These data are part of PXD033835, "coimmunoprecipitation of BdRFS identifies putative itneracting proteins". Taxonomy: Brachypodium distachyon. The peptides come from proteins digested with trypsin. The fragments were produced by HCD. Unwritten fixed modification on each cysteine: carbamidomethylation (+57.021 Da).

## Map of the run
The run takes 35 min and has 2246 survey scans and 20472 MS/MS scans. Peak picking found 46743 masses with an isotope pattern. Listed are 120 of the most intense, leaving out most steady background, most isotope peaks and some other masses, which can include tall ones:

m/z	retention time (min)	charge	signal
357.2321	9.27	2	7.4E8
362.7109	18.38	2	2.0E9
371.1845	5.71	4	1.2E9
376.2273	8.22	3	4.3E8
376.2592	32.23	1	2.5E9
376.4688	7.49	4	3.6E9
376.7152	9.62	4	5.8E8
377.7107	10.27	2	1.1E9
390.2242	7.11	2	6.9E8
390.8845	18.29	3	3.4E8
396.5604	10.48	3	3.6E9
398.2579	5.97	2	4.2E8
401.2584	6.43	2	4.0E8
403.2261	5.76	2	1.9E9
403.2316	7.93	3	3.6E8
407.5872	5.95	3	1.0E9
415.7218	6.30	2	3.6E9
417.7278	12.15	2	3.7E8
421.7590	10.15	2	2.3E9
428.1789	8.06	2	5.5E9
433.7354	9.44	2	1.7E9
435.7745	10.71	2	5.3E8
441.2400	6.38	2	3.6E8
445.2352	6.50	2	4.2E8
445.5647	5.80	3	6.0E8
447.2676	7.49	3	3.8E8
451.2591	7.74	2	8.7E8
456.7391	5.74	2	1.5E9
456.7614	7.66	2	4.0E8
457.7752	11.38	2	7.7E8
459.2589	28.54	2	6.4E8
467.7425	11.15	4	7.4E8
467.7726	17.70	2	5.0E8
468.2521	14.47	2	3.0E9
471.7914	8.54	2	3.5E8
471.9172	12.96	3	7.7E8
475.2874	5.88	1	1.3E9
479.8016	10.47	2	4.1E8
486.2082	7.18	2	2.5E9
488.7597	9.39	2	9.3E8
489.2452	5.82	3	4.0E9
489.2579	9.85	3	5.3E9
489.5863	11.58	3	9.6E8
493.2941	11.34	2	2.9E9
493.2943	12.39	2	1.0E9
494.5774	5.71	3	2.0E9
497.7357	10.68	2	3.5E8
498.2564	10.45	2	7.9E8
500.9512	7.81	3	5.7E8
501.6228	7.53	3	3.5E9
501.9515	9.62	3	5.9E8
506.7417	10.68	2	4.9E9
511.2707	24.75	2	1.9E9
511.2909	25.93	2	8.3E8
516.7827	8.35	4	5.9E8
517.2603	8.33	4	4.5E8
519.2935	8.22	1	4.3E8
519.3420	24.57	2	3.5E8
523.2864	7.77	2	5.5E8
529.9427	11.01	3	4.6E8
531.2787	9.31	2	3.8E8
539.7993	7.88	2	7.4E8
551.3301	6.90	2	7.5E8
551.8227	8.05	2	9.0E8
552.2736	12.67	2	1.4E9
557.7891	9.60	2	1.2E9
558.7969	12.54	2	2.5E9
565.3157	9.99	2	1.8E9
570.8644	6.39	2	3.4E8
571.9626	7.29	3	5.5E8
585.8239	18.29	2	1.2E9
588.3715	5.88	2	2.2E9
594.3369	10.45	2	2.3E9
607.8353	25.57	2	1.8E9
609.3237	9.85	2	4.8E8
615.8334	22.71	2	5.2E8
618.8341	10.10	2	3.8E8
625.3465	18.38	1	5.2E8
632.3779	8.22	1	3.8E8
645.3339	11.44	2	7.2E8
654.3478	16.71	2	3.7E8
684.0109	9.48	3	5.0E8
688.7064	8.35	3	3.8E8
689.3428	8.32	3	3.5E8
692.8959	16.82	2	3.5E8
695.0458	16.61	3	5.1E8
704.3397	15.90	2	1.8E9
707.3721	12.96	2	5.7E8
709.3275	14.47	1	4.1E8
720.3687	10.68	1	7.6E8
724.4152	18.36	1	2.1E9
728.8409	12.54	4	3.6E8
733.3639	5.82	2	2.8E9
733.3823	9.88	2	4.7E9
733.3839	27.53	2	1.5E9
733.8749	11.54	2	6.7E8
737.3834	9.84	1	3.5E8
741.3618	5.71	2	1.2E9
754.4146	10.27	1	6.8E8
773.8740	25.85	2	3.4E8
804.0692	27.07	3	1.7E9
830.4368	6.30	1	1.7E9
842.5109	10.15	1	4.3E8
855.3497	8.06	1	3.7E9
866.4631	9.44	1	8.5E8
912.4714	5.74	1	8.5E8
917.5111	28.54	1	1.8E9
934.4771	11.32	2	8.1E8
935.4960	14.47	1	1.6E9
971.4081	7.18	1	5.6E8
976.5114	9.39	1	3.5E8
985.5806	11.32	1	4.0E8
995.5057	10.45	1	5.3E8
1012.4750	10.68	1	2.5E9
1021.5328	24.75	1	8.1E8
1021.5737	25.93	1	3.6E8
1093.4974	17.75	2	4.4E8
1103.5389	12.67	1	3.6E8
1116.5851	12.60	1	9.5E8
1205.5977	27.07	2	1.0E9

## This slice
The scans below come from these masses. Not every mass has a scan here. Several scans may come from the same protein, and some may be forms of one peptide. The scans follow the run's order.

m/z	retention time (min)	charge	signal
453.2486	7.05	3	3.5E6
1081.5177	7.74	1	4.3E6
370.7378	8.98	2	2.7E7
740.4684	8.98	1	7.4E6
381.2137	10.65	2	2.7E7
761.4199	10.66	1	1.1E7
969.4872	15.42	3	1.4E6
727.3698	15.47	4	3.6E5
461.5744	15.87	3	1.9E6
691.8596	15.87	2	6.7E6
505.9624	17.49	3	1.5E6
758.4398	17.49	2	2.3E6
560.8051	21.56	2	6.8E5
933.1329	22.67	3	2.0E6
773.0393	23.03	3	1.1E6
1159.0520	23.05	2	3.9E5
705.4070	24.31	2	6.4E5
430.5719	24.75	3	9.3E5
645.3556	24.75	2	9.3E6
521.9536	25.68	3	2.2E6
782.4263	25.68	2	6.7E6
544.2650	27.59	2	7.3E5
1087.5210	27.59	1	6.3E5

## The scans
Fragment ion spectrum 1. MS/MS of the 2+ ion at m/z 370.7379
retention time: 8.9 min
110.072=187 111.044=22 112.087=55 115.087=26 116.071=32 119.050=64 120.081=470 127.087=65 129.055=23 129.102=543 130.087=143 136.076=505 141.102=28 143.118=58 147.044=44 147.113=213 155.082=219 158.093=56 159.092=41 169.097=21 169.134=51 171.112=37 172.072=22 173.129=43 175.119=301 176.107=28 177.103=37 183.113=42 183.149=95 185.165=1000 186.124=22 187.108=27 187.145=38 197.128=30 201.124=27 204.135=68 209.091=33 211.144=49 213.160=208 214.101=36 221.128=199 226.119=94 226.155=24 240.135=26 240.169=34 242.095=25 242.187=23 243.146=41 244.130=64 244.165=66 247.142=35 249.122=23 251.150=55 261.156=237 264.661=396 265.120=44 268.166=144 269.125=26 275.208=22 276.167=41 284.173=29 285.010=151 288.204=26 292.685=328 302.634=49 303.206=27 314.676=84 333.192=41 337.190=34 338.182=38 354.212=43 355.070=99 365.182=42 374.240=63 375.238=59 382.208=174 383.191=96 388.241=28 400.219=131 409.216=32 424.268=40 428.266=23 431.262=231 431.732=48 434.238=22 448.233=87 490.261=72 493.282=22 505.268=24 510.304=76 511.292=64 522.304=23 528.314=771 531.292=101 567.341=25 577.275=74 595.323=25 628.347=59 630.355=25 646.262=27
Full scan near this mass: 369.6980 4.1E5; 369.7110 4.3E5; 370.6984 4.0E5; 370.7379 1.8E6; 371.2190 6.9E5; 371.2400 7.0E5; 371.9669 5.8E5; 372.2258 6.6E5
Leading candidate: VLPGLNK
Estimated confidence: 98%
Protein: Salt stress root protein RS1 (LOC100841422, I1HDL9)
Matched peaks: 129.10 = y1-H2O+, 130.09 = y1-NH3+, 147.11 = y1+, 185.17 = a2+, 213.16 = b2+, 243.15 = y2-H2O+, 244.13 = y2-NH3+, 261.16 = y2+, 264.66 = y5++, 268.17 = internal LPG, 374.24 = y3+, 382.21 = internal PGLN, 431.26 = y4+, 511.29 = y5-NH3+, 528.31 = y5+

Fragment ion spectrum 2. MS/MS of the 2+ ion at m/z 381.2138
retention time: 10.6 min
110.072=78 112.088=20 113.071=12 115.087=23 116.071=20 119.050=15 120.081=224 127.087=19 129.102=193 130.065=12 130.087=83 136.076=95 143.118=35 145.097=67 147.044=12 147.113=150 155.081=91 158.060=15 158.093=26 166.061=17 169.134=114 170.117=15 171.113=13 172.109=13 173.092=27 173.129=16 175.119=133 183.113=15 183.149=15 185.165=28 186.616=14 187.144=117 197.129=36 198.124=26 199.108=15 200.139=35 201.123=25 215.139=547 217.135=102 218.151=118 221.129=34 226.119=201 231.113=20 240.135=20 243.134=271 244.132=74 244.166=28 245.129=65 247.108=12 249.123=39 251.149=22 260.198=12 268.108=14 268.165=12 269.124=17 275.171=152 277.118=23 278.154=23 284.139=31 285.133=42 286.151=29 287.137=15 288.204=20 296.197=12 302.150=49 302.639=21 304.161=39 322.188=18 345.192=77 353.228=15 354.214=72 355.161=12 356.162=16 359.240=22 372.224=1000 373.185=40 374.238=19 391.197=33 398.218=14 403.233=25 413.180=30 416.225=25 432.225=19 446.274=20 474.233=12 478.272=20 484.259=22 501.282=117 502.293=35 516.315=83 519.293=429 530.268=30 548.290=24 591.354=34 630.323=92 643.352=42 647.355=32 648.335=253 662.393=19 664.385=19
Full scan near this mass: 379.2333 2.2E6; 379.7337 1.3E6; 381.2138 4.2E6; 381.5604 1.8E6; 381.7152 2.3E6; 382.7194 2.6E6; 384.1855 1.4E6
Leading candidate: IEFPGAK
Estimated confidence: 98%
Protein: Salt stress root protein RS1 (LOC100841422, I1HDL9)
Matched peaks: 120.08 = imm(F), 127.09 = internal PG-CO, 129.10 = y1-H2O+, 130.09 = y1-NH3+, 147.11 = y1+, 155.08 = internal PG, 186.62 = y4++, 200.14 = y2-H2O+, 201.12 = y2-NH3+, 215.14 = a2+, 217.14 = internal FP-CO, 218.15 = y2+, 226.12 = internal PGA, 243.13 = b2+, 245.13 = internal FP, 249.12 = internal EF-CO, 275.17 = y3+, 277.12 = internal EF, 302.15 = internal FPG, 354.21 = y4-H2O+, 372.22 = y4+, 373.19 = internal FPGA, 519.29 = y5+, 630.32 = y6-H2O+, 648.34 = y6+

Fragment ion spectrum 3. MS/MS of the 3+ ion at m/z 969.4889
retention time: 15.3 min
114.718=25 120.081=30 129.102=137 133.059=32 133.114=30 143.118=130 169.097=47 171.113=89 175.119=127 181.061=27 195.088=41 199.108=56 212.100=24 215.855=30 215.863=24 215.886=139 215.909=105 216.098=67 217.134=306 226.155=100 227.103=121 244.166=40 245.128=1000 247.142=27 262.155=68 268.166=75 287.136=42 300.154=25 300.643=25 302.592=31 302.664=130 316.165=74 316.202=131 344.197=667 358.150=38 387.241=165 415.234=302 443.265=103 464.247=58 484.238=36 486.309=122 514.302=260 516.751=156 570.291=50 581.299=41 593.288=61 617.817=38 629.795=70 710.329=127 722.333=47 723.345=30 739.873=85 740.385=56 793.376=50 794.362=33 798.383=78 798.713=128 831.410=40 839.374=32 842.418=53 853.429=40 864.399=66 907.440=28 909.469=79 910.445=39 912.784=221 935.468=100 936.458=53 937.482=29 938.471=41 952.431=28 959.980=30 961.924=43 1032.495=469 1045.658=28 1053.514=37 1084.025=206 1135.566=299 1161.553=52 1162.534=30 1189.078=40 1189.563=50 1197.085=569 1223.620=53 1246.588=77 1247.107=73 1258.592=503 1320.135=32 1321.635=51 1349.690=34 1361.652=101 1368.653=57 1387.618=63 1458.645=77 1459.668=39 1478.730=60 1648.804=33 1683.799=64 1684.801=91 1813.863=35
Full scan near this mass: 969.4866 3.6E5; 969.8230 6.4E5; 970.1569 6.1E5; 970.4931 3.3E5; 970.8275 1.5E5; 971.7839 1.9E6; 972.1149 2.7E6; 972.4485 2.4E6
Leading candidate: VAPFVPEPKEEPKAEPEPAAAEETTSR
Estimated confidence: 99%
Protein: Salt stress root protein RS1 (LOC100841422, I1HDL9)
Matched peaks: 120.08 = imm(F), 143.12 = a2+, 169.10 = internal AP, 171.11 = b2+, 175.12 = y1+, 199.11 = internal PE-CO, 226.16 = internal PK, 227.10 = internal PE, 245.13 = y2-NH3+, 247.14 = internal FV, 262.16 = y2+, 268.17 = b3+, 316.17 = internal APF, 344.20 = internal PFV, 387.24 = a4+, 415.23 = b4+, 464.25 = y4+, 484.24 = internal EPKE, 486.31 = a5+, 514.30 = b5+, 516.75 = y10++, 570.29 = internal PFVPE, 593.29 = y5+, 629.80 = y12++, 722.33 = y6+, 740.39 = b7+, 793.38 = y7+, 842.42 = y16++, 864.40 = y8+, 912.78 = y25+++, 936.46 = y26+++, 1032.50 = y10+, 1084.03 = y20++, 1161.55 = y11+, 1197.09 = y22++, 1223.62 = b11+, 1246.59 = y23++, 1258.59 = y12+, 1320.14 = y24++, 1368.65 = y25++, 1387.62 = y13+, 1458.65 = y14+, 1683.80 = y16+, 1684.80 = y16+ isotope

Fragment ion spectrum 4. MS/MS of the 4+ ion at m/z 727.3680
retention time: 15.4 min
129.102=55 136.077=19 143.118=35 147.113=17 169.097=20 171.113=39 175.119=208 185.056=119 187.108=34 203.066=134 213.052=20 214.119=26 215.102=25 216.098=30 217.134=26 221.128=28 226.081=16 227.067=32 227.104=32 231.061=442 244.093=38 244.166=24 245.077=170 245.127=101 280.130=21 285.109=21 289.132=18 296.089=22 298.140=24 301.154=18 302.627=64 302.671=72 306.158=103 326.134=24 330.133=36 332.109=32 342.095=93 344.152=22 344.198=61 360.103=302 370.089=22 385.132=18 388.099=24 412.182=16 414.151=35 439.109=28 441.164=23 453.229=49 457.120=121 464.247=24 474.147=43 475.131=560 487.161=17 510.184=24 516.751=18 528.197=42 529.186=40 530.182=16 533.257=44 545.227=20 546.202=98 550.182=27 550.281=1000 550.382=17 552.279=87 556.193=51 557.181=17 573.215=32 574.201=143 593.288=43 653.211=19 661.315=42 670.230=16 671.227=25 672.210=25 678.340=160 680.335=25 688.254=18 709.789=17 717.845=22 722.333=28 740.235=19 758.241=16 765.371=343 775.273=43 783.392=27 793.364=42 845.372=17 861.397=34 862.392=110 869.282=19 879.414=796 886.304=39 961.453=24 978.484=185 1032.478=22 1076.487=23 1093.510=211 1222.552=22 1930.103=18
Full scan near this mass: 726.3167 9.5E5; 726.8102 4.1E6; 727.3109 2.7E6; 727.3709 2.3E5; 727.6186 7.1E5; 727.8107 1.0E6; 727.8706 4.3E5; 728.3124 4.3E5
Same neutral mass as scan 3, in a different charge state and at about the same time. Recurring here: that scan's b2+, y1+, y4+, y5+, y6+, y7+ and y10++.
Leading candidate: VAPFVPEPKEEPKAEPEPAAAEETTSR
Estimated confidence: 90%
Protein: Salt stress root protein RS1 (LOC100841422, I1HDL9)
Matched peaks: 143.12 = a2+, 171.11 = b2+, 175.12 = y1+, 214.12 = internal AAA, 245.13 = y2-NH3+, 280.13 = internal AEP-H2O, 298.14 = internal AEP, 344.20 = internal PFV, 464.25 = y4+, 516.75 = y10++, 593.29 = y5+, 722.33 = y6+, 793.36 = y7+
Another precursor seems to contribute: DDENVNSQPFMR, charge 2, m/z 726.32; its peaks: 231.06 = b2+, 306.16 = y2+, 360.10 = b3+, 453.23 = y3+, 474.15 = b4+, 550.28 = y4+, 573.22 = b5+, 678.34 = y5+, 765.37 = y6+, 879.41 = y7+, 978.48 = y8+

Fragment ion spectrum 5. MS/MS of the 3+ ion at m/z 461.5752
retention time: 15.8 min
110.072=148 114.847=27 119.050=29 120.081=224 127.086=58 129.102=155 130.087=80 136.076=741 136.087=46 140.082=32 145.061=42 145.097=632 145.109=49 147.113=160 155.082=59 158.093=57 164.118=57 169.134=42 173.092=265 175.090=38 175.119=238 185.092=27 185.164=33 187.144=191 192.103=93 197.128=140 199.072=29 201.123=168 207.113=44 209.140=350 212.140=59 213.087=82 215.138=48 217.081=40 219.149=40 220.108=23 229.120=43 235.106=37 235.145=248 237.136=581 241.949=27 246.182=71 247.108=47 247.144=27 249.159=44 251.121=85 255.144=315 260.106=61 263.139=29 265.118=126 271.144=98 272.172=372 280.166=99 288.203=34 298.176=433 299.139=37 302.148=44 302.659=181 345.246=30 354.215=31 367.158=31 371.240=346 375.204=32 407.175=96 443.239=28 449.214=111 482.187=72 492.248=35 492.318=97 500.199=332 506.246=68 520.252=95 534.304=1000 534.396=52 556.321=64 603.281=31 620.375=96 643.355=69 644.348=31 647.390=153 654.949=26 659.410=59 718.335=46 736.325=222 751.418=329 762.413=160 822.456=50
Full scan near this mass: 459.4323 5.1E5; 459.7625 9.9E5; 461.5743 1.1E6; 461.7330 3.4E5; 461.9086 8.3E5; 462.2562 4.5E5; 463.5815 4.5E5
Leading candidate: HVPDATDIYVPR
Estimated confidence: 99%
Protein: Amine oxidase domain-containing protein (BRADI_3g20677v3, A0A0Q3I6A4)
Matched peaks: 110.07 = imm(H), 136.08 = imm(Y), 145.10 = internal AT-CO, 155.08 = internal AT-H2O, 158.09 = y1-NH3+, 169.13 = internal VP-CO, 173.09 = internal AT, 175.12 = y1+, 185.09 = internal PD-CO, 197.13 = internal VP, 199.07 = internal TD-H2O, 201.12 = internal DI-CO, 209.14 = a2+, 213.09 = internal PD, 217.08 = internal TD, 229.12 = internal DI, 235.15 = internal YV-CO, 237.14 = b2+, 255.14 = y2-NH3+, 263.14 = internal YV, 272.17 = y2+, 302.15 = b6-H2O++, 354.22 = y3-NH3+, 371.24 = y3+, 449.21 = b4+, 500.20 = internal PDATD, 520.25 = b5+, 534.30 = y4+, 647.39 = y5+, 736.33 = b7+, 762.41 = y6+

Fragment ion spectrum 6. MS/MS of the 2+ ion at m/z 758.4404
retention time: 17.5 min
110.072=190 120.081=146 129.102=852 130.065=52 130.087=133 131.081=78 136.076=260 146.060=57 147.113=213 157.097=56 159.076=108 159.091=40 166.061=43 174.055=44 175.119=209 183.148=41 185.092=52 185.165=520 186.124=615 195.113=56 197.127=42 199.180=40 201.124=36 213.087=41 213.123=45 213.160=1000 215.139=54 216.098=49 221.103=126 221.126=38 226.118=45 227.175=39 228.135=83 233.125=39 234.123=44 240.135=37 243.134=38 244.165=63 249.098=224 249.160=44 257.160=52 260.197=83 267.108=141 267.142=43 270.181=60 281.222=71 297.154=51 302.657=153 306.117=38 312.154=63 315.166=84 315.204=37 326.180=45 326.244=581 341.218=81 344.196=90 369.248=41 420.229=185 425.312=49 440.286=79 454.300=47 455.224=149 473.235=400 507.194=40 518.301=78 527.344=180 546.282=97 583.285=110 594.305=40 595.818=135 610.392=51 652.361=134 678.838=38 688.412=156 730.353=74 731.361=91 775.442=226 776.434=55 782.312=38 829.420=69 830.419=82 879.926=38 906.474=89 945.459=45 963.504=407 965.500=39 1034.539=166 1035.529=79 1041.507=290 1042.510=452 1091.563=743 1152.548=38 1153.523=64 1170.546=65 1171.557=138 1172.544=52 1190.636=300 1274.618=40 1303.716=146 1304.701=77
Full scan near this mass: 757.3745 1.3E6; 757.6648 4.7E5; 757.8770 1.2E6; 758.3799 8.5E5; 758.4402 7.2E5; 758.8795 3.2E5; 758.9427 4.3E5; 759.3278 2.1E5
Leading candidate: VIIVGAGMSGISAGKR
Estimated confidence: 99%
Protein: Amine oxidase domain-containing protein (BRADI_3g20677v3, A0A0Q3I6A4)
Matched peaks: 175.12 = y1+, 185.17 = a2+, 213.16 = b2+, 216.10 = internal SAG, 228.14 = internal VGA, 257.16 = internal AGK, 270.18 = internal IVG, 326.24 = b3+, 341.22 = internal IVGA, 425.31 = b4+, 518.30 = y5+, 546.28 = y12++, 595.82 = y13++, 610.39 = b7+, 652.36 = y14++, 688.41 = y7+, 775.44 = y8+, 906.47 = y9+, 963.50 = y10+, 1034.54 = y11+, 1091.56 = y12+, 1190.64 = y13+, 1303.72 = y14+

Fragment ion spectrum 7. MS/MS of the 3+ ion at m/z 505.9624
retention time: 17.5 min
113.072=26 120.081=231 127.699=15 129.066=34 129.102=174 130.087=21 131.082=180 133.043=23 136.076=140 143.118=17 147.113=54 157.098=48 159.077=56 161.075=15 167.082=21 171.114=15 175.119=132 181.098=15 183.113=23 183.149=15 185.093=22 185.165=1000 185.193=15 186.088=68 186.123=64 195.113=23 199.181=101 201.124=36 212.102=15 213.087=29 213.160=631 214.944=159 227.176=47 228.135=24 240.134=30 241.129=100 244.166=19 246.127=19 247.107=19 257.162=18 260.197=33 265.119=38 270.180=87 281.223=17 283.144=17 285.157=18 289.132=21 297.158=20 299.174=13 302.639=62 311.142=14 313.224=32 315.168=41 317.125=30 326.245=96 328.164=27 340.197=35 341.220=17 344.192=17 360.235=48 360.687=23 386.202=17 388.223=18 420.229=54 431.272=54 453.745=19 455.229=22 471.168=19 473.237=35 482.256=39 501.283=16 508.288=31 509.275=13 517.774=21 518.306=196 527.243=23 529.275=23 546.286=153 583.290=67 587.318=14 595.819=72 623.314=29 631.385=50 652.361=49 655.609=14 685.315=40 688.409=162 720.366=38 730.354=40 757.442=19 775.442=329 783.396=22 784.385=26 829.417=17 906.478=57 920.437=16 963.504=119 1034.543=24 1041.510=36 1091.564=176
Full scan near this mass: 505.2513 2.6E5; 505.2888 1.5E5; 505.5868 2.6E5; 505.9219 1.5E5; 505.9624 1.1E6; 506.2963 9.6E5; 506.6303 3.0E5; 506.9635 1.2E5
The same neutral mass as scan 6, in a different charge state and at about the same time. Recurring here: that scan's y8+, y9+, y10+, y11+, y12+, y12++, y13++ and y14++.
Leading candidate: VIIVGAGMSGISAGKR
Estimated confidence: 99%
Protein: Amine oxidase domain-containing protein (BRADI_3g20677v3, A0A0Q3I6A4)
Matched peaks: 129.07 = internal GA, 129.10 = internal VG-CO, 131.08 = internal SA-CO, 143.12 = internal GI-CO, 157.10 = internal VG, 159.08 = internal SA, 171.11 = internal GI, 175.12 = y1+, 183.11 = internal IS-H2O, 185.17 = a2+, 186.09 = internal GAG, 186.12 = internal GK, 199.18 = internal II-CO, 201.12 = internal IS, 213.16 = b2+, 227.18 = internal II, 228.14 = internal VGA, 257.16 = internal AGK, 270.18 = internal IVG, 285.16 = internal VGAG, 317.13 = internal GAGM, 326.25 = b3+, 341.22 = internal IVGA, 344.19 = internal SAGK, 360.24 = y3+, 388.22 = y8++, 431.27 = y4+, 453.75 = y9++, 482.26 = y10++, 501.28 = y5-NH3+, 517.77 = y11++, 518.31 = y5+, 546.29 = y12++, 595.82 = y13++, 631.39 = y6+, 652.36 = y14++, 688.41 = y7+, 775.44 = y8+, 906.48 = y9+, 963.50 = y10+, 1034.54 = y11+, 1091.56 = y12+

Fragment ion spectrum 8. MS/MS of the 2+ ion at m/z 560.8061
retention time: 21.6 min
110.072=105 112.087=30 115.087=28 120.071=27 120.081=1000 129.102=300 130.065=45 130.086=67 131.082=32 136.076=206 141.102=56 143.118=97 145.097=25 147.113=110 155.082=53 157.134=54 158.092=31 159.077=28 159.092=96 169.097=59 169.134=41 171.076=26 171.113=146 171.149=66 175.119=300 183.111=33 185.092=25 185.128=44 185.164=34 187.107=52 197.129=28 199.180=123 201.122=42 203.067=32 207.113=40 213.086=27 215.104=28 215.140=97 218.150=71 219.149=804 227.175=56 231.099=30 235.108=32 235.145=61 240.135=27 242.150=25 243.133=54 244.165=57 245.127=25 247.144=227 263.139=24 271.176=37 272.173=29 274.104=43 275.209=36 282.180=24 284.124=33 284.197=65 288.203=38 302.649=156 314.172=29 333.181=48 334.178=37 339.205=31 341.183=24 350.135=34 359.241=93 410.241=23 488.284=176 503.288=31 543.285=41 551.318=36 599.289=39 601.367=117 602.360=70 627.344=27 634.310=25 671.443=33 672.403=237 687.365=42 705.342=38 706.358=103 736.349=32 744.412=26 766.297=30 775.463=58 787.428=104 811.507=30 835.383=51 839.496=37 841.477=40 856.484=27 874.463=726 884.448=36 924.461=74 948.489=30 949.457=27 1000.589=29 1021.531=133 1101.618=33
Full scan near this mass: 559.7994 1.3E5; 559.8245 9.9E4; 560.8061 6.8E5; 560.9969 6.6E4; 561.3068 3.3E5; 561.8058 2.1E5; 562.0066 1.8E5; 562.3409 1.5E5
Leading candidate: VFSDAIEALR
Estimated confidence: 99%
Protein: beta-ketoacyl-[acyl-carrier-protein] synthase I (LOC100839330, I1H4Q6)
Matched peaks: 112.09 = imm(R-NH3), 120.08 = imm(F), 157.13 = internal AI-CO, 158.09 = y1-NH3+, 175.12 = y1+, 185.13 = internal AI, 203.07 = internal SD, 207.11 = internal FS-CO, 215.14 = internal IE-CO, 219.15 = a2+, 235.11 = internal FS, 243.13 = internal IE, 247.14 = b2+, 271.18 = y2-NH3+, 274.10 = internal SDA, 288.20 = y2+, 314.17 = internal AIE, 334.18 = b3+, 350.14 = internal FSD, 359.24 = y3+, 488.28 = y4+, 601.37 = y5+, 672.40 = y6+, 787.43 = y7+, 874.46 = y8+, 1021.53 = y9+

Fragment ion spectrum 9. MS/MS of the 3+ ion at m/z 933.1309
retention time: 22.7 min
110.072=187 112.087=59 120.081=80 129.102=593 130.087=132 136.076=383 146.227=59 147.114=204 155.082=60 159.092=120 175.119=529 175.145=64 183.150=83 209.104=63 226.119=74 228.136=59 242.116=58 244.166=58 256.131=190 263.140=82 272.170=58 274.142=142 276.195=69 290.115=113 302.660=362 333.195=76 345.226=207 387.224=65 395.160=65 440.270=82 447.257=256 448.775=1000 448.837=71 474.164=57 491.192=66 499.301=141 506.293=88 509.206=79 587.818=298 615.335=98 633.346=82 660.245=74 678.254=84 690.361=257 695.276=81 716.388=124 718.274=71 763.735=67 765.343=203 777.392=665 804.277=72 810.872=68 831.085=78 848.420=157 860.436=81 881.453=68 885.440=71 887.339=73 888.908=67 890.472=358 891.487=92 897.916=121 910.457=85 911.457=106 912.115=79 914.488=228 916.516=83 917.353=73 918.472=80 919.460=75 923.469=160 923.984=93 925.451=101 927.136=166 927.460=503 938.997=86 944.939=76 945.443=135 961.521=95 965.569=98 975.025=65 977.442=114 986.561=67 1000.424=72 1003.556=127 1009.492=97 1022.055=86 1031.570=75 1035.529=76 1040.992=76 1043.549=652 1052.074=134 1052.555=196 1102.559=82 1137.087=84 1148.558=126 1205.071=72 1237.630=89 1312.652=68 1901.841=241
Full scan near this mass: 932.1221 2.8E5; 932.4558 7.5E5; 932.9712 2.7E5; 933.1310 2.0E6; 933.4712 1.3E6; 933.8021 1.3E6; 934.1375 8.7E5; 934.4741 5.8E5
Leading candidate: GSYSNWPIGVNRYEYDQLRAPVGR
Estimated confidence: 90%
Protein: Amine oxidase domain-containing protein (BRADI_3g20677v3, A0A0Q3I6A4)
Matched peaks: 112.09 = imm(R-NH3), 136.08 = imm(Y), 159.09 = imm(W), 175.12 = y1+, 290.12 = b3-H2O+, 395.16 = b4+, 440.27 = y8-NH3++, 448.78 = y8++, 491.19 = b5-H2O+, 499.30 = y5+, 506.29 = y9++, 509.21 = b5+, 587.82 = y10++, 678.25 = b6-NH3+, 695.28 = b6+, 860.44 = y14-NH3++, 918.47 = y15++, 927.14 = precursor-H2O+++, 927.46 = precursor-NH3+++, 1043.55 = y18-NH3++, 1052.07 = y18++, 1901.84 = b16+

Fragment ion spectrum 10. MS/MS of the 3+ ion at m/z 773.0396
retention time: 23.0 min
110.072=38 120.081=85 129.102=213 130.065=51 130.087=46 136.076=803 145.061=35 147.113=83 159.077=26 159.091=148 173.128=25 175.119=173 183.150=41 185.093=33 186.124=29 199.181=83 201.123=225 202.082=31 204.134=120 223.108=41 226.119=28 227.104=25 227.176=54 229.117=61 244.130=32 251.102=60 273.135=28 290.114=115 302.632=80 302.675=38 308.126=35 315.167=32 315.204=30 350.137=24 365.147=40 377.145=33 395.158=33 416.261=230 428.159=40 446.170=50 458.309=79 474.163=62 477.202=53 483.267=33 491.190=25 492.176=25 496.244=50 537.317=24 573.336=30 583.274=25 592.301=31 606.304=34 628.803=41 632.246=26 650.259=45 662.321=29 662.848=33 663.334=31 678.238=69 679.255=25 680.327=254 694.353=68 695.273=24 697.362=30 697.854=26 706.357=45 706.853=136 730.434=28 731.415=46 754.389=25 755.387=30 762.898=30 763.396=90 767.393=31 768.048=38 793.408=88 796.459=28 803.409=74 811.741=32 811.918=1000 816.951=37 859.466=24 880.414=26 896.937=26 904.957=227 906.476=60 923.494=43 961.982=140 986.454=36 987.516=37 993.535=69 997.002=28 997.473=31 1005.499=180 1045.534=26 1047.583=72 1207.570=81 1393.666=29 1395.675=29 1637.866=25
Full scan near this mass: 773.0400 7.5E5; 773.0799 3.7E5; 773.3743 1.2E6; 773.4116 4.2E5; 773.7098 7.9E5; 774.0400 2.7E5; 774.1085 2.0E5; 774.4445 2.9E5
Against scan 9, this peptide measures about 480.27 Da lighter. Recurring here: scan 9's b4+, b6+ and y1+. Moved by the same mass, divided by the ion's charge: that scan's y18++ to 811.92 (y13++ here).
Leading candidate: GSYSNWPIGVNRYEYDQLR
Estimated confidence: 99%
Protein: Amine oxidase domain-containing protein (BRADI_3g20677v3, A0A0Q3I6A4)
Matched peaks: 136.08 = imm(Y), 145.06 = b2+, 159.09 = imm(W), 175.12 = y1+, 202.08 = internal SN, 223.11 = internal SY-CO, 251.10 = internal SY, 290.11 = b3-H2O+, 308.13 = b3+, 365.15 = internal YSN, 377.15 = b4-H2O+, 395.16 = b4+, 416.26 = y3+, 491.19 = b5-H2O+, 492.18 = b5-NH3+, 628.80 = y9++, 694.35 = y5+, 695.27 = b6+, 697.85 = y11-H2O++, 706.85 = y11++, 754.39 = y12-H2O++, 763.40 = y12++, 803.41 = y13-NH3++, 811.92 = y13++, 904.96 = y14++, 961.98 = y15++, 986.45 = y7+, 1005.50 = y16++, 1395.68 = y11-NH3+

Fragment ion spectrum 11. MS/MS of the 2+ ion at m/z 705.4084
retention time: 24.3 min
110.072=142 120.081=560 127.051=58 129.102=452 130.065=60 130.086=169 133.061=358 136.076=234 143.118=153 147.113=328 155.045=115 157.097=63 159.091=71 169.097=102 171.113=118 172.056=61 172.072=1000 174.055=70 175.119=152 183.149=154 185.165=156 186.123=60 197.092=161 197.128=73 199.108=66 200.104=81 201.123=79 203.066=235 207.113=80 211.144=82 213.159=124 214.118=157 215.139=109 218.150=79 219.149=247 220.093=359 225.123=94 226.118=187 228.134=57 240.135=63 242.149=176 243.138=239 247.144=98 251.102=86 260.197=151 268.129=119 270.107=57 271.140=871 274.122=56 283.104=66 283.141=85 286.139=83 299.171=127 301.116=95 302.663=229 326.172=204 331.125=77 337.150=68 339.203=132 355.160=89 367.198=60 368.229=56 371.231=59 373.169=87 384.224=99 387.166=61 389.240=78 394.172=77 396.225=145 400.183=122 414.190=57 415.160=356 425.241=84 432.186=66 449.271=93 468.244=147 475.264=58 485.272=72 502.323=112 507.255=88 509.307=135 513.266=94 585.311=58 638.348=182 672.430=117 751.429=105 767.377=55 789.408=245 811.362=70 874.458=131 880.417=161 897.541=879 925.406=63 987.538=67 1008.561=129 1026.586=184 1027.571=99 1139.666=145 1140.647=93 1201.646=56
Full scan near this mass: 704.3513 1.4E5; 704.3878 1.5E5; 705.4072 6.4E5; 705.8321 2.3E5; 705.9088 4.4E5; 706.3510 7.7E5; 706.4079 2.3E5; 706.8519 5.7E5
Leading candidate: GNVLEPQGLIEIK
Estimated confidence: 99%
Protein: Uncharacterized protein (LOC100846375, I1IWF2)
Matched peaks: 129.10 = y1-H2O+, 130.09 = y1-NH3+, 147.11 = y1+, 155.05 = b2-NH3+, 172.07 = b2+, 260.20 = y2+, 271.14 = b3+, 283.14 = internal PQG, 299.17 = internal QGL, 337.15 = internal EPQ-H2O, 355.16 = internal EPQ, 367.20 = b4-NH3+, 371.23 = y3-H2O+, 384.22 = b4+, 389.24 = y3+, 396.23 = internal PQGL, 449.27 = y8++, 468.24 = internal LEPQ, 485.27 = a5+, 502.32 = y4+, 509.31 = internal PQGLI, 513.27 = b5+, 638.35 = internal PQGLIE, 672.43 = y6+, 897.54 = y8+, 1026.59 = y9+, 1139.67 = y10+

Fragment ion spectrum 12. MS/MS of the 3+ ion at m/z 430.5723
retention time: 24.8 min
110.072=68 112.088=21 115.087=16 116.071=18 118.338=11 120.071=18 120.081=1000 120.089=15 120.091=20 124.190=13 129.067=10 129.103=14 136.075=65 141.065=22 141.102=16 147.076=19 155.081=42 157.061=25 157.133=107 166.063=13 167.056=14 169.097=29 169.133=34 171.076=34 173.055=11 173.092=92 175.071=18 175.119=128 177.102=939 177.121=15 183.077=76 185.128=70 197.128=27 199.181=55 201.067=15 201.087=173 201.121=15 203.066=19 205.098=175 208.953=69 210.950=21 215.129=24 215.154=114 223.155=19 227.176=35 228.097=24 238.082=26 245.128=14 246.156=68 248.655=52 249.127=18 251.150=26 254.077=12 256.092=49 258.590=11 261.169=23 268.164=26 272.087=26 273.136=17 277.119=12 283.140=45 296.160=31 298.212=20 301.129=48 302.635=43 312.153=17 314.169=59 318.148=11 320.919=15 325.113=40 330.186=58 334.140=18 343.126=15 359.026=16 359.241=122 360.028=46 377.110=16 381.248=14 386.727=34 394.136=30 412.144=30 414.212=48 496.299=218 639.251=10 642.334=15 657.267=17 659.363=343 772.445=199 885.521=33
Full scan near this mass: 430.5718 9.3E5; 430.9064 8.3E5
Leading candidate: GFEAIIYHIAR
Estimated confidence: 99%
Protein: Amine oxidase domain-containing protein (BRADI_3g20677v3, A0A0Q3I6A4)
Matched peaks: 110.07 = imm(H), 112.09 = imm(R-NH3), 120.08 = imm(F), 136.08 = imm(Y), 157.13 = internal AI-CO, 173.09 = internal EA-CO, 175.12 = y1+, 177.10 = a2+, 183.08 = internal EA-H2O, 185.13 = internal AI, 199.18 = internal II-CO, 201.09 = internal EA, 205.10 = b2+, 223.16 = internal HI-CO, 227.18 = internal II, 246.16 = y2+, 248.66 = y4++, 251.15 = internal HI, 273.14 = internal YH-CO, 277.12 = internal FE, 296.16 = internal EAI-H2O, 298.21 = internal AII, 301.13 = internal YH, 314.17 = internal EAI, 330.19 = y5++, 334.14 = b3+, 359.24 = y3+, 386.73 = y6++, 414.21 = internal IYH, 496.30 = y4+, 642.33 = y5-NH3+, 659.36 = y5+, 772.45 = y6+

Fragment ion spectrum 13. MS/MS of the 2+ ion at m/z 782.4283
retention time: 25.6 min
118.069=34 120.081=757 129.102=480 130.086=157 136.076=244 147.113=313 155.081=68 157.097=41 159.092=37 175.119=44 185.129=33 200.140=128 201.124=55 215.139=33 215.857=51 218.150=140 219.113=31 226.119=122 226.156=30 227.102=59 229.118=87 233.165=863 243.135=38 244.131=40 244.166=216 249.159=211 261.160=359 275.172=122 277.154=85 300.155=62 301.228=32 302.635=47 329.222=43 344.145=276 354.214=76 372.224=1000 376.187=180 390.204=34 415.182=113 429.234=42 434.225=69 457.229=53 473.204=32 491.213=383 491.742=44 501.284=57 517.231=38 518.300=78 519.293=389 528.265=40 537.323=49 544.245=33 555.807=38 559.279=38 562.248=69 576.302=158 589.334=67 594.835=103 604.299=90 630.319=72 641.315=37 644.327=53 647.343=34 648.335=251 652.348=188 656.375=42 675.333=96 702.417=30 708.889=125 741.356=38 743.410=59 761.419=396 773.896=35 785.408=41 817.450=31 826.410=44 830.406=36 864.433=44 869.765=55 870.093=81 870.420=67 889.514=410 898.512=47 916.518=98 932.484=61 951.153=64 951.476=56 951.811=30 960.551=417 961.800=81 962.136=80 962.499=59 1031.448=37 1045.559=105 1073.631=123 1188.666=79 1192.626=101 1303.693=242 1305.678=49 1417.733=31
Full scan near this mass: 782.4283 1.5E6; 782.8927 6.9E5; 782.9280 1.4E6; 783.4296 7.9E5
Relative to scan 2, the neutral mass is about 802.43 Da heavier. Shared peaks include that scan's y1+, y2+, y3+, y4+, y5+ and y6+. Moved by the same mass: that scan's b2+ to 1045.56 (b9+ here).
Leading candidate: FLDDLAKIEFPGAK
Estimated confidence: 99%
Protein: Salt stress root protein RS1 (LOC100841422, I1HDL9)
Matched peaks: 120.08 = imm(F), 129.10 = y1-H2O+, 130.09 = y1-NH3+, 147.11 = y1+, 155.08 = internal PG, 185.13 = internal LA, 200.14 = y2-H2O+, 201.12 = y2-NH3+, 215.14 = internal IE-CO, 218.15 = y2+, 226.12 = internal PGA, 229.12 = internal LD, 233.17 = a2+, 243.14 = internal IE, 261.16 = b2+, 275.17 = y3+, 300.16 = internal DLA, 344.15 = internal LDD, 354.21 = y4-H2O+, 372.22 = y4+, 376.19 = b3+, 390.20 = internal IEF, 415.18 = internal DDLA, 457.23 = internal LDDL, 473.20 = b4-H2O+, 491.21 = b4+, 518.30 = internal KIEF, 519.29 = y5+, 537.32 = y10++, 576.30 = a5+, 594.84 = y11++, 604.30 = b5+, 630.32 = y6-H2O+, 647.34 = a6+, 648.34 = y6+, 652.35 = y12++, 675.33 = b6+, 708.89 = y13++, 743.41 = y7-H2O+, 761.42 = y7+, 889.51 = y8+, 898.51 = b8-H2O+, 916.52 = b8+, 960.55 = y9+, 1045.56 = b9+, 1073.63 = y10+, 1188.67 = y11+, 1192.63 = b10+, 1303.69 = y12+, 1417.73 = b13+

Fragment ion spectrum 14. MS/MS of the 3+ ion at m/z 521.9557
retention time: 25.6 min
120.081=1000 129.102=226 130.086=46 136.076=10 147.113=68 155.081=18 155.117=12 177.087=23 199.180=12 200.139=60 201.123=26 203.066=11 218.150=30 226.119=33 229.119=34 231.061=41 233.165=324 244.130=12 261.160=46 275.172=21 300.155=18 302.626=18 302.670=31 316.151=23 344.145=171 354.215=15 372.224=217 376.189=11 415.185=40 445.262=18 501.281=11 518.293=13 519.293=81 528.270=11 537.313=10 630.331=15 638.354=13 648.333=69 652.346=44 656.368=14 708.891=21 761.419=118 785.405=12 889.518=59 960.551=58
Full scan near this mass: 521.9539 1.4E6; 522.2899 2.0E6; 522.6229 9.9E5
Same neutral mass as scan 13, in a different charge state and at about the same time. Shared peaks include scan 13's y4+, y5+, y6+, y7+, y8+, y9+, y12++ and y13++.
Leading candidate: FLDDLAKIEFPGAK
Estimated confidence: 99%
Protein: Salt stress root protein RS1 (LOC100841422, I1HDL9)
Matched peaks: 120.08 = imm(F), 129.10 = y1-H2O+, 130.09 = y1-NH3+, 147.11 = y1+, 155.08 = internal PG, 200.14 = y2-H2O+, 201.12 = y2-NH3+, 203.07 = internal DD-CO, 218.15 = y2+, 226.12 = internal PGA, 229.12 = internal LD, 231.06 = internal DD, 233.17 = a2+, 261.16 = b2+, 275.17 = y3+, 300.16 = internal DLA, 344.15 = internal LDD, 354.22 = y4-H2O+, 372.22 = y4+, 376.19 = b3+, 415.19 = internal DDLA, 445.26 = y8++, 519.29 = y5+, 630.33 = y6-H2O+, 648.33 = y6+, 652.35 = y12++, 708.89 = y13++, 761.42 = y7+, 889.52 = y8+, 960.55 = y9+

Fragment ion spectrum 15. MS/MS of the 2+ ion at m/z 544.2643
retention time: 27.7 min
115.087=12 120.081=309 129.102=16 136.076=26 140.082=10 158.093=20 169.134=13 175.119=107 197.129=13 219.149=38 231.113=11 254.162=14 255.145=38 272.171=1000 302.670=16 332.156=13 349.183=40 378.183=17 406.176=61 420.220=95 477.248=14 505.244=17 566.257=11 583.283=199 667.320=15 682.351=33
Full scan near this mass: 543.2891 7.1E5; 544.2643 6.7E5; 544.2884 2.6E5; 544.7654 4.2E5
Leading candidate: [-17.0265]-QFFVYASSR
Estimated confidence: 99%
Protein: Amine oxidase domain-containing protein (BRADI_3g20677v3, A0A0Q3I6A4)
Matched peaks: 120.08 = imm(F), 136.08 = imm(Y), 158.09 = y1-NH3+, 175.12 = y1+, 231.11 = a2+, 332.16 = y3-NH3+, 349.18 = y3+, 378.18 = a3+, 406.18 = b3+, 420.22 = y4+, 477.25 = a4+, 505.24 = b4+, 566.26 = y5-NH3+, 583.28 = y5+, 682.35 = y6+

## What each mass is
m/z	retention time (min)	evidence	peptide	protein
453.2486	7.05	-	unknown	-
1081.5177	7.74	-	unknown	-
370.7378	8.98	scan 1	VLPGLNK	Salt stress root protein RS1 (I1HDL9)
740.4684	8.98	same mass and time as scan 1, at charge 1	VLPGLNK	Salt stress root protein RS1 (I1HDL9)
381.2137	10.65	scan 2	IEFPGAK	Salt stress root protein RS1 (I1HDL9)
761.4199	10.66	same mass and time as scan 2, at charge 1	IEFPGAK	Salt stress root protein RS1 (I1HDL9)
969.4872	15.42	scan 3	VAPFVPEPKEEPKAEPEPAAAEETTSR	Salt stress root protein RS1 (I1HDL9)
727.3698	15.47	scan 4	VAPFVPEPKEEPKAEPEPAAAEETTSR	Salt stress root protein RS1 (I1HDL9)
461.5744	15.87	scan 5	HVPDATDIYVPR	Amine oxidase domain-containing protein (A0A0Q3I6A4)
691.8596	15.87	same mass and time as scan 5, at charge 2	HVPDATDIYVPR	Amine oxidase domain-containing protein (A0A0Q3I6A4)
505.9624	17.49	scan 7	VIIVGAGMSGISAGKR	Amine oxidase domain-containing protein (A0A0Q3I6A4)
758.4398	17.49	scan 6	VIIVGAGMSGISAGKR	Amine oxidase domain-containing protein (A0A0Q3I6A4)
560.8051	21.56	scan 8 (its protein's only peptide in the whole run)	VFSDAIEALR	beta-ketoacyl-[acyl-carrier-protein] synthase I (I1H4Q6) (rests on one peptide)
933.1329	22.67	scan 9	GSYSNWPIGVNRYEYDQLRAPVGR	Amine oxidase domain-containing protein (A0A0Q3I6A4)
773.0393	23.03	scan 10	GSYSNWPIGVNRYEYDQLR	Amine oxidase domain-containing protein (A0A0Q3I6A4)
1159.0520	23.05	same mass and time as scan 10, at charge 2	GSYSNWPIGVNRYEYDQLR	Amine oxidase domain-containing protein (A0A0Q3I6A4)
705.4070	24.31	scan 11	GNVLEPQGLIEIK	Uncharacterized protein (I1IWF2)
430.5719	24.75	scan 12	GFEAIIYHIAR	Amine oxidase domain-containing protein (A0A0Q3I6A4)
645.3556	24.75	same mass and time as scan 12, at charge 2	GFEAIIYHIAR	Amine oxidase domain-containing protein (A0A0Q3I6A4)
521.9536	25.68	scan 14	FLDDLAKIEFPGAK	Salt stress root protein RS1 (I1HDL9)
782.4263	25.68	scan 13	FLDDLAKIEFPGAK	Salt stress root protein RS1 (I1HDL9)
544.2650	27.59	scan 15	[-17.0265]-QFFVYASSR	Amine oxidase domain-containing protein (A0A0Q3I6A4)
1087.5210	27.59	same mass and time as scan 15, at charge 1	[-17.0265]-QFFVYASSR	Amine oxidase domain-containing protein (A0A0Q3I6A4)

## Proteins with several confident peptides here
- Scans 1, 2, 3, 4, 13 and 14: 4 peptides of Salt stress root protein RS1 (LOC100841422, I1HDL9). These scans cover residues 9-15, 86-99 and 124-150 of its 194 residues.
- Scans 5, 6, 7, 9, 10, 12 and 15: 6 peptides of Amine oxidase domain-containing protein (BRADI_3g20677v3, A0A0Q3I6A4). These scans cover residues 31-46, 218-228, 331-339, 395-406 and 415-438 of its 493 residues.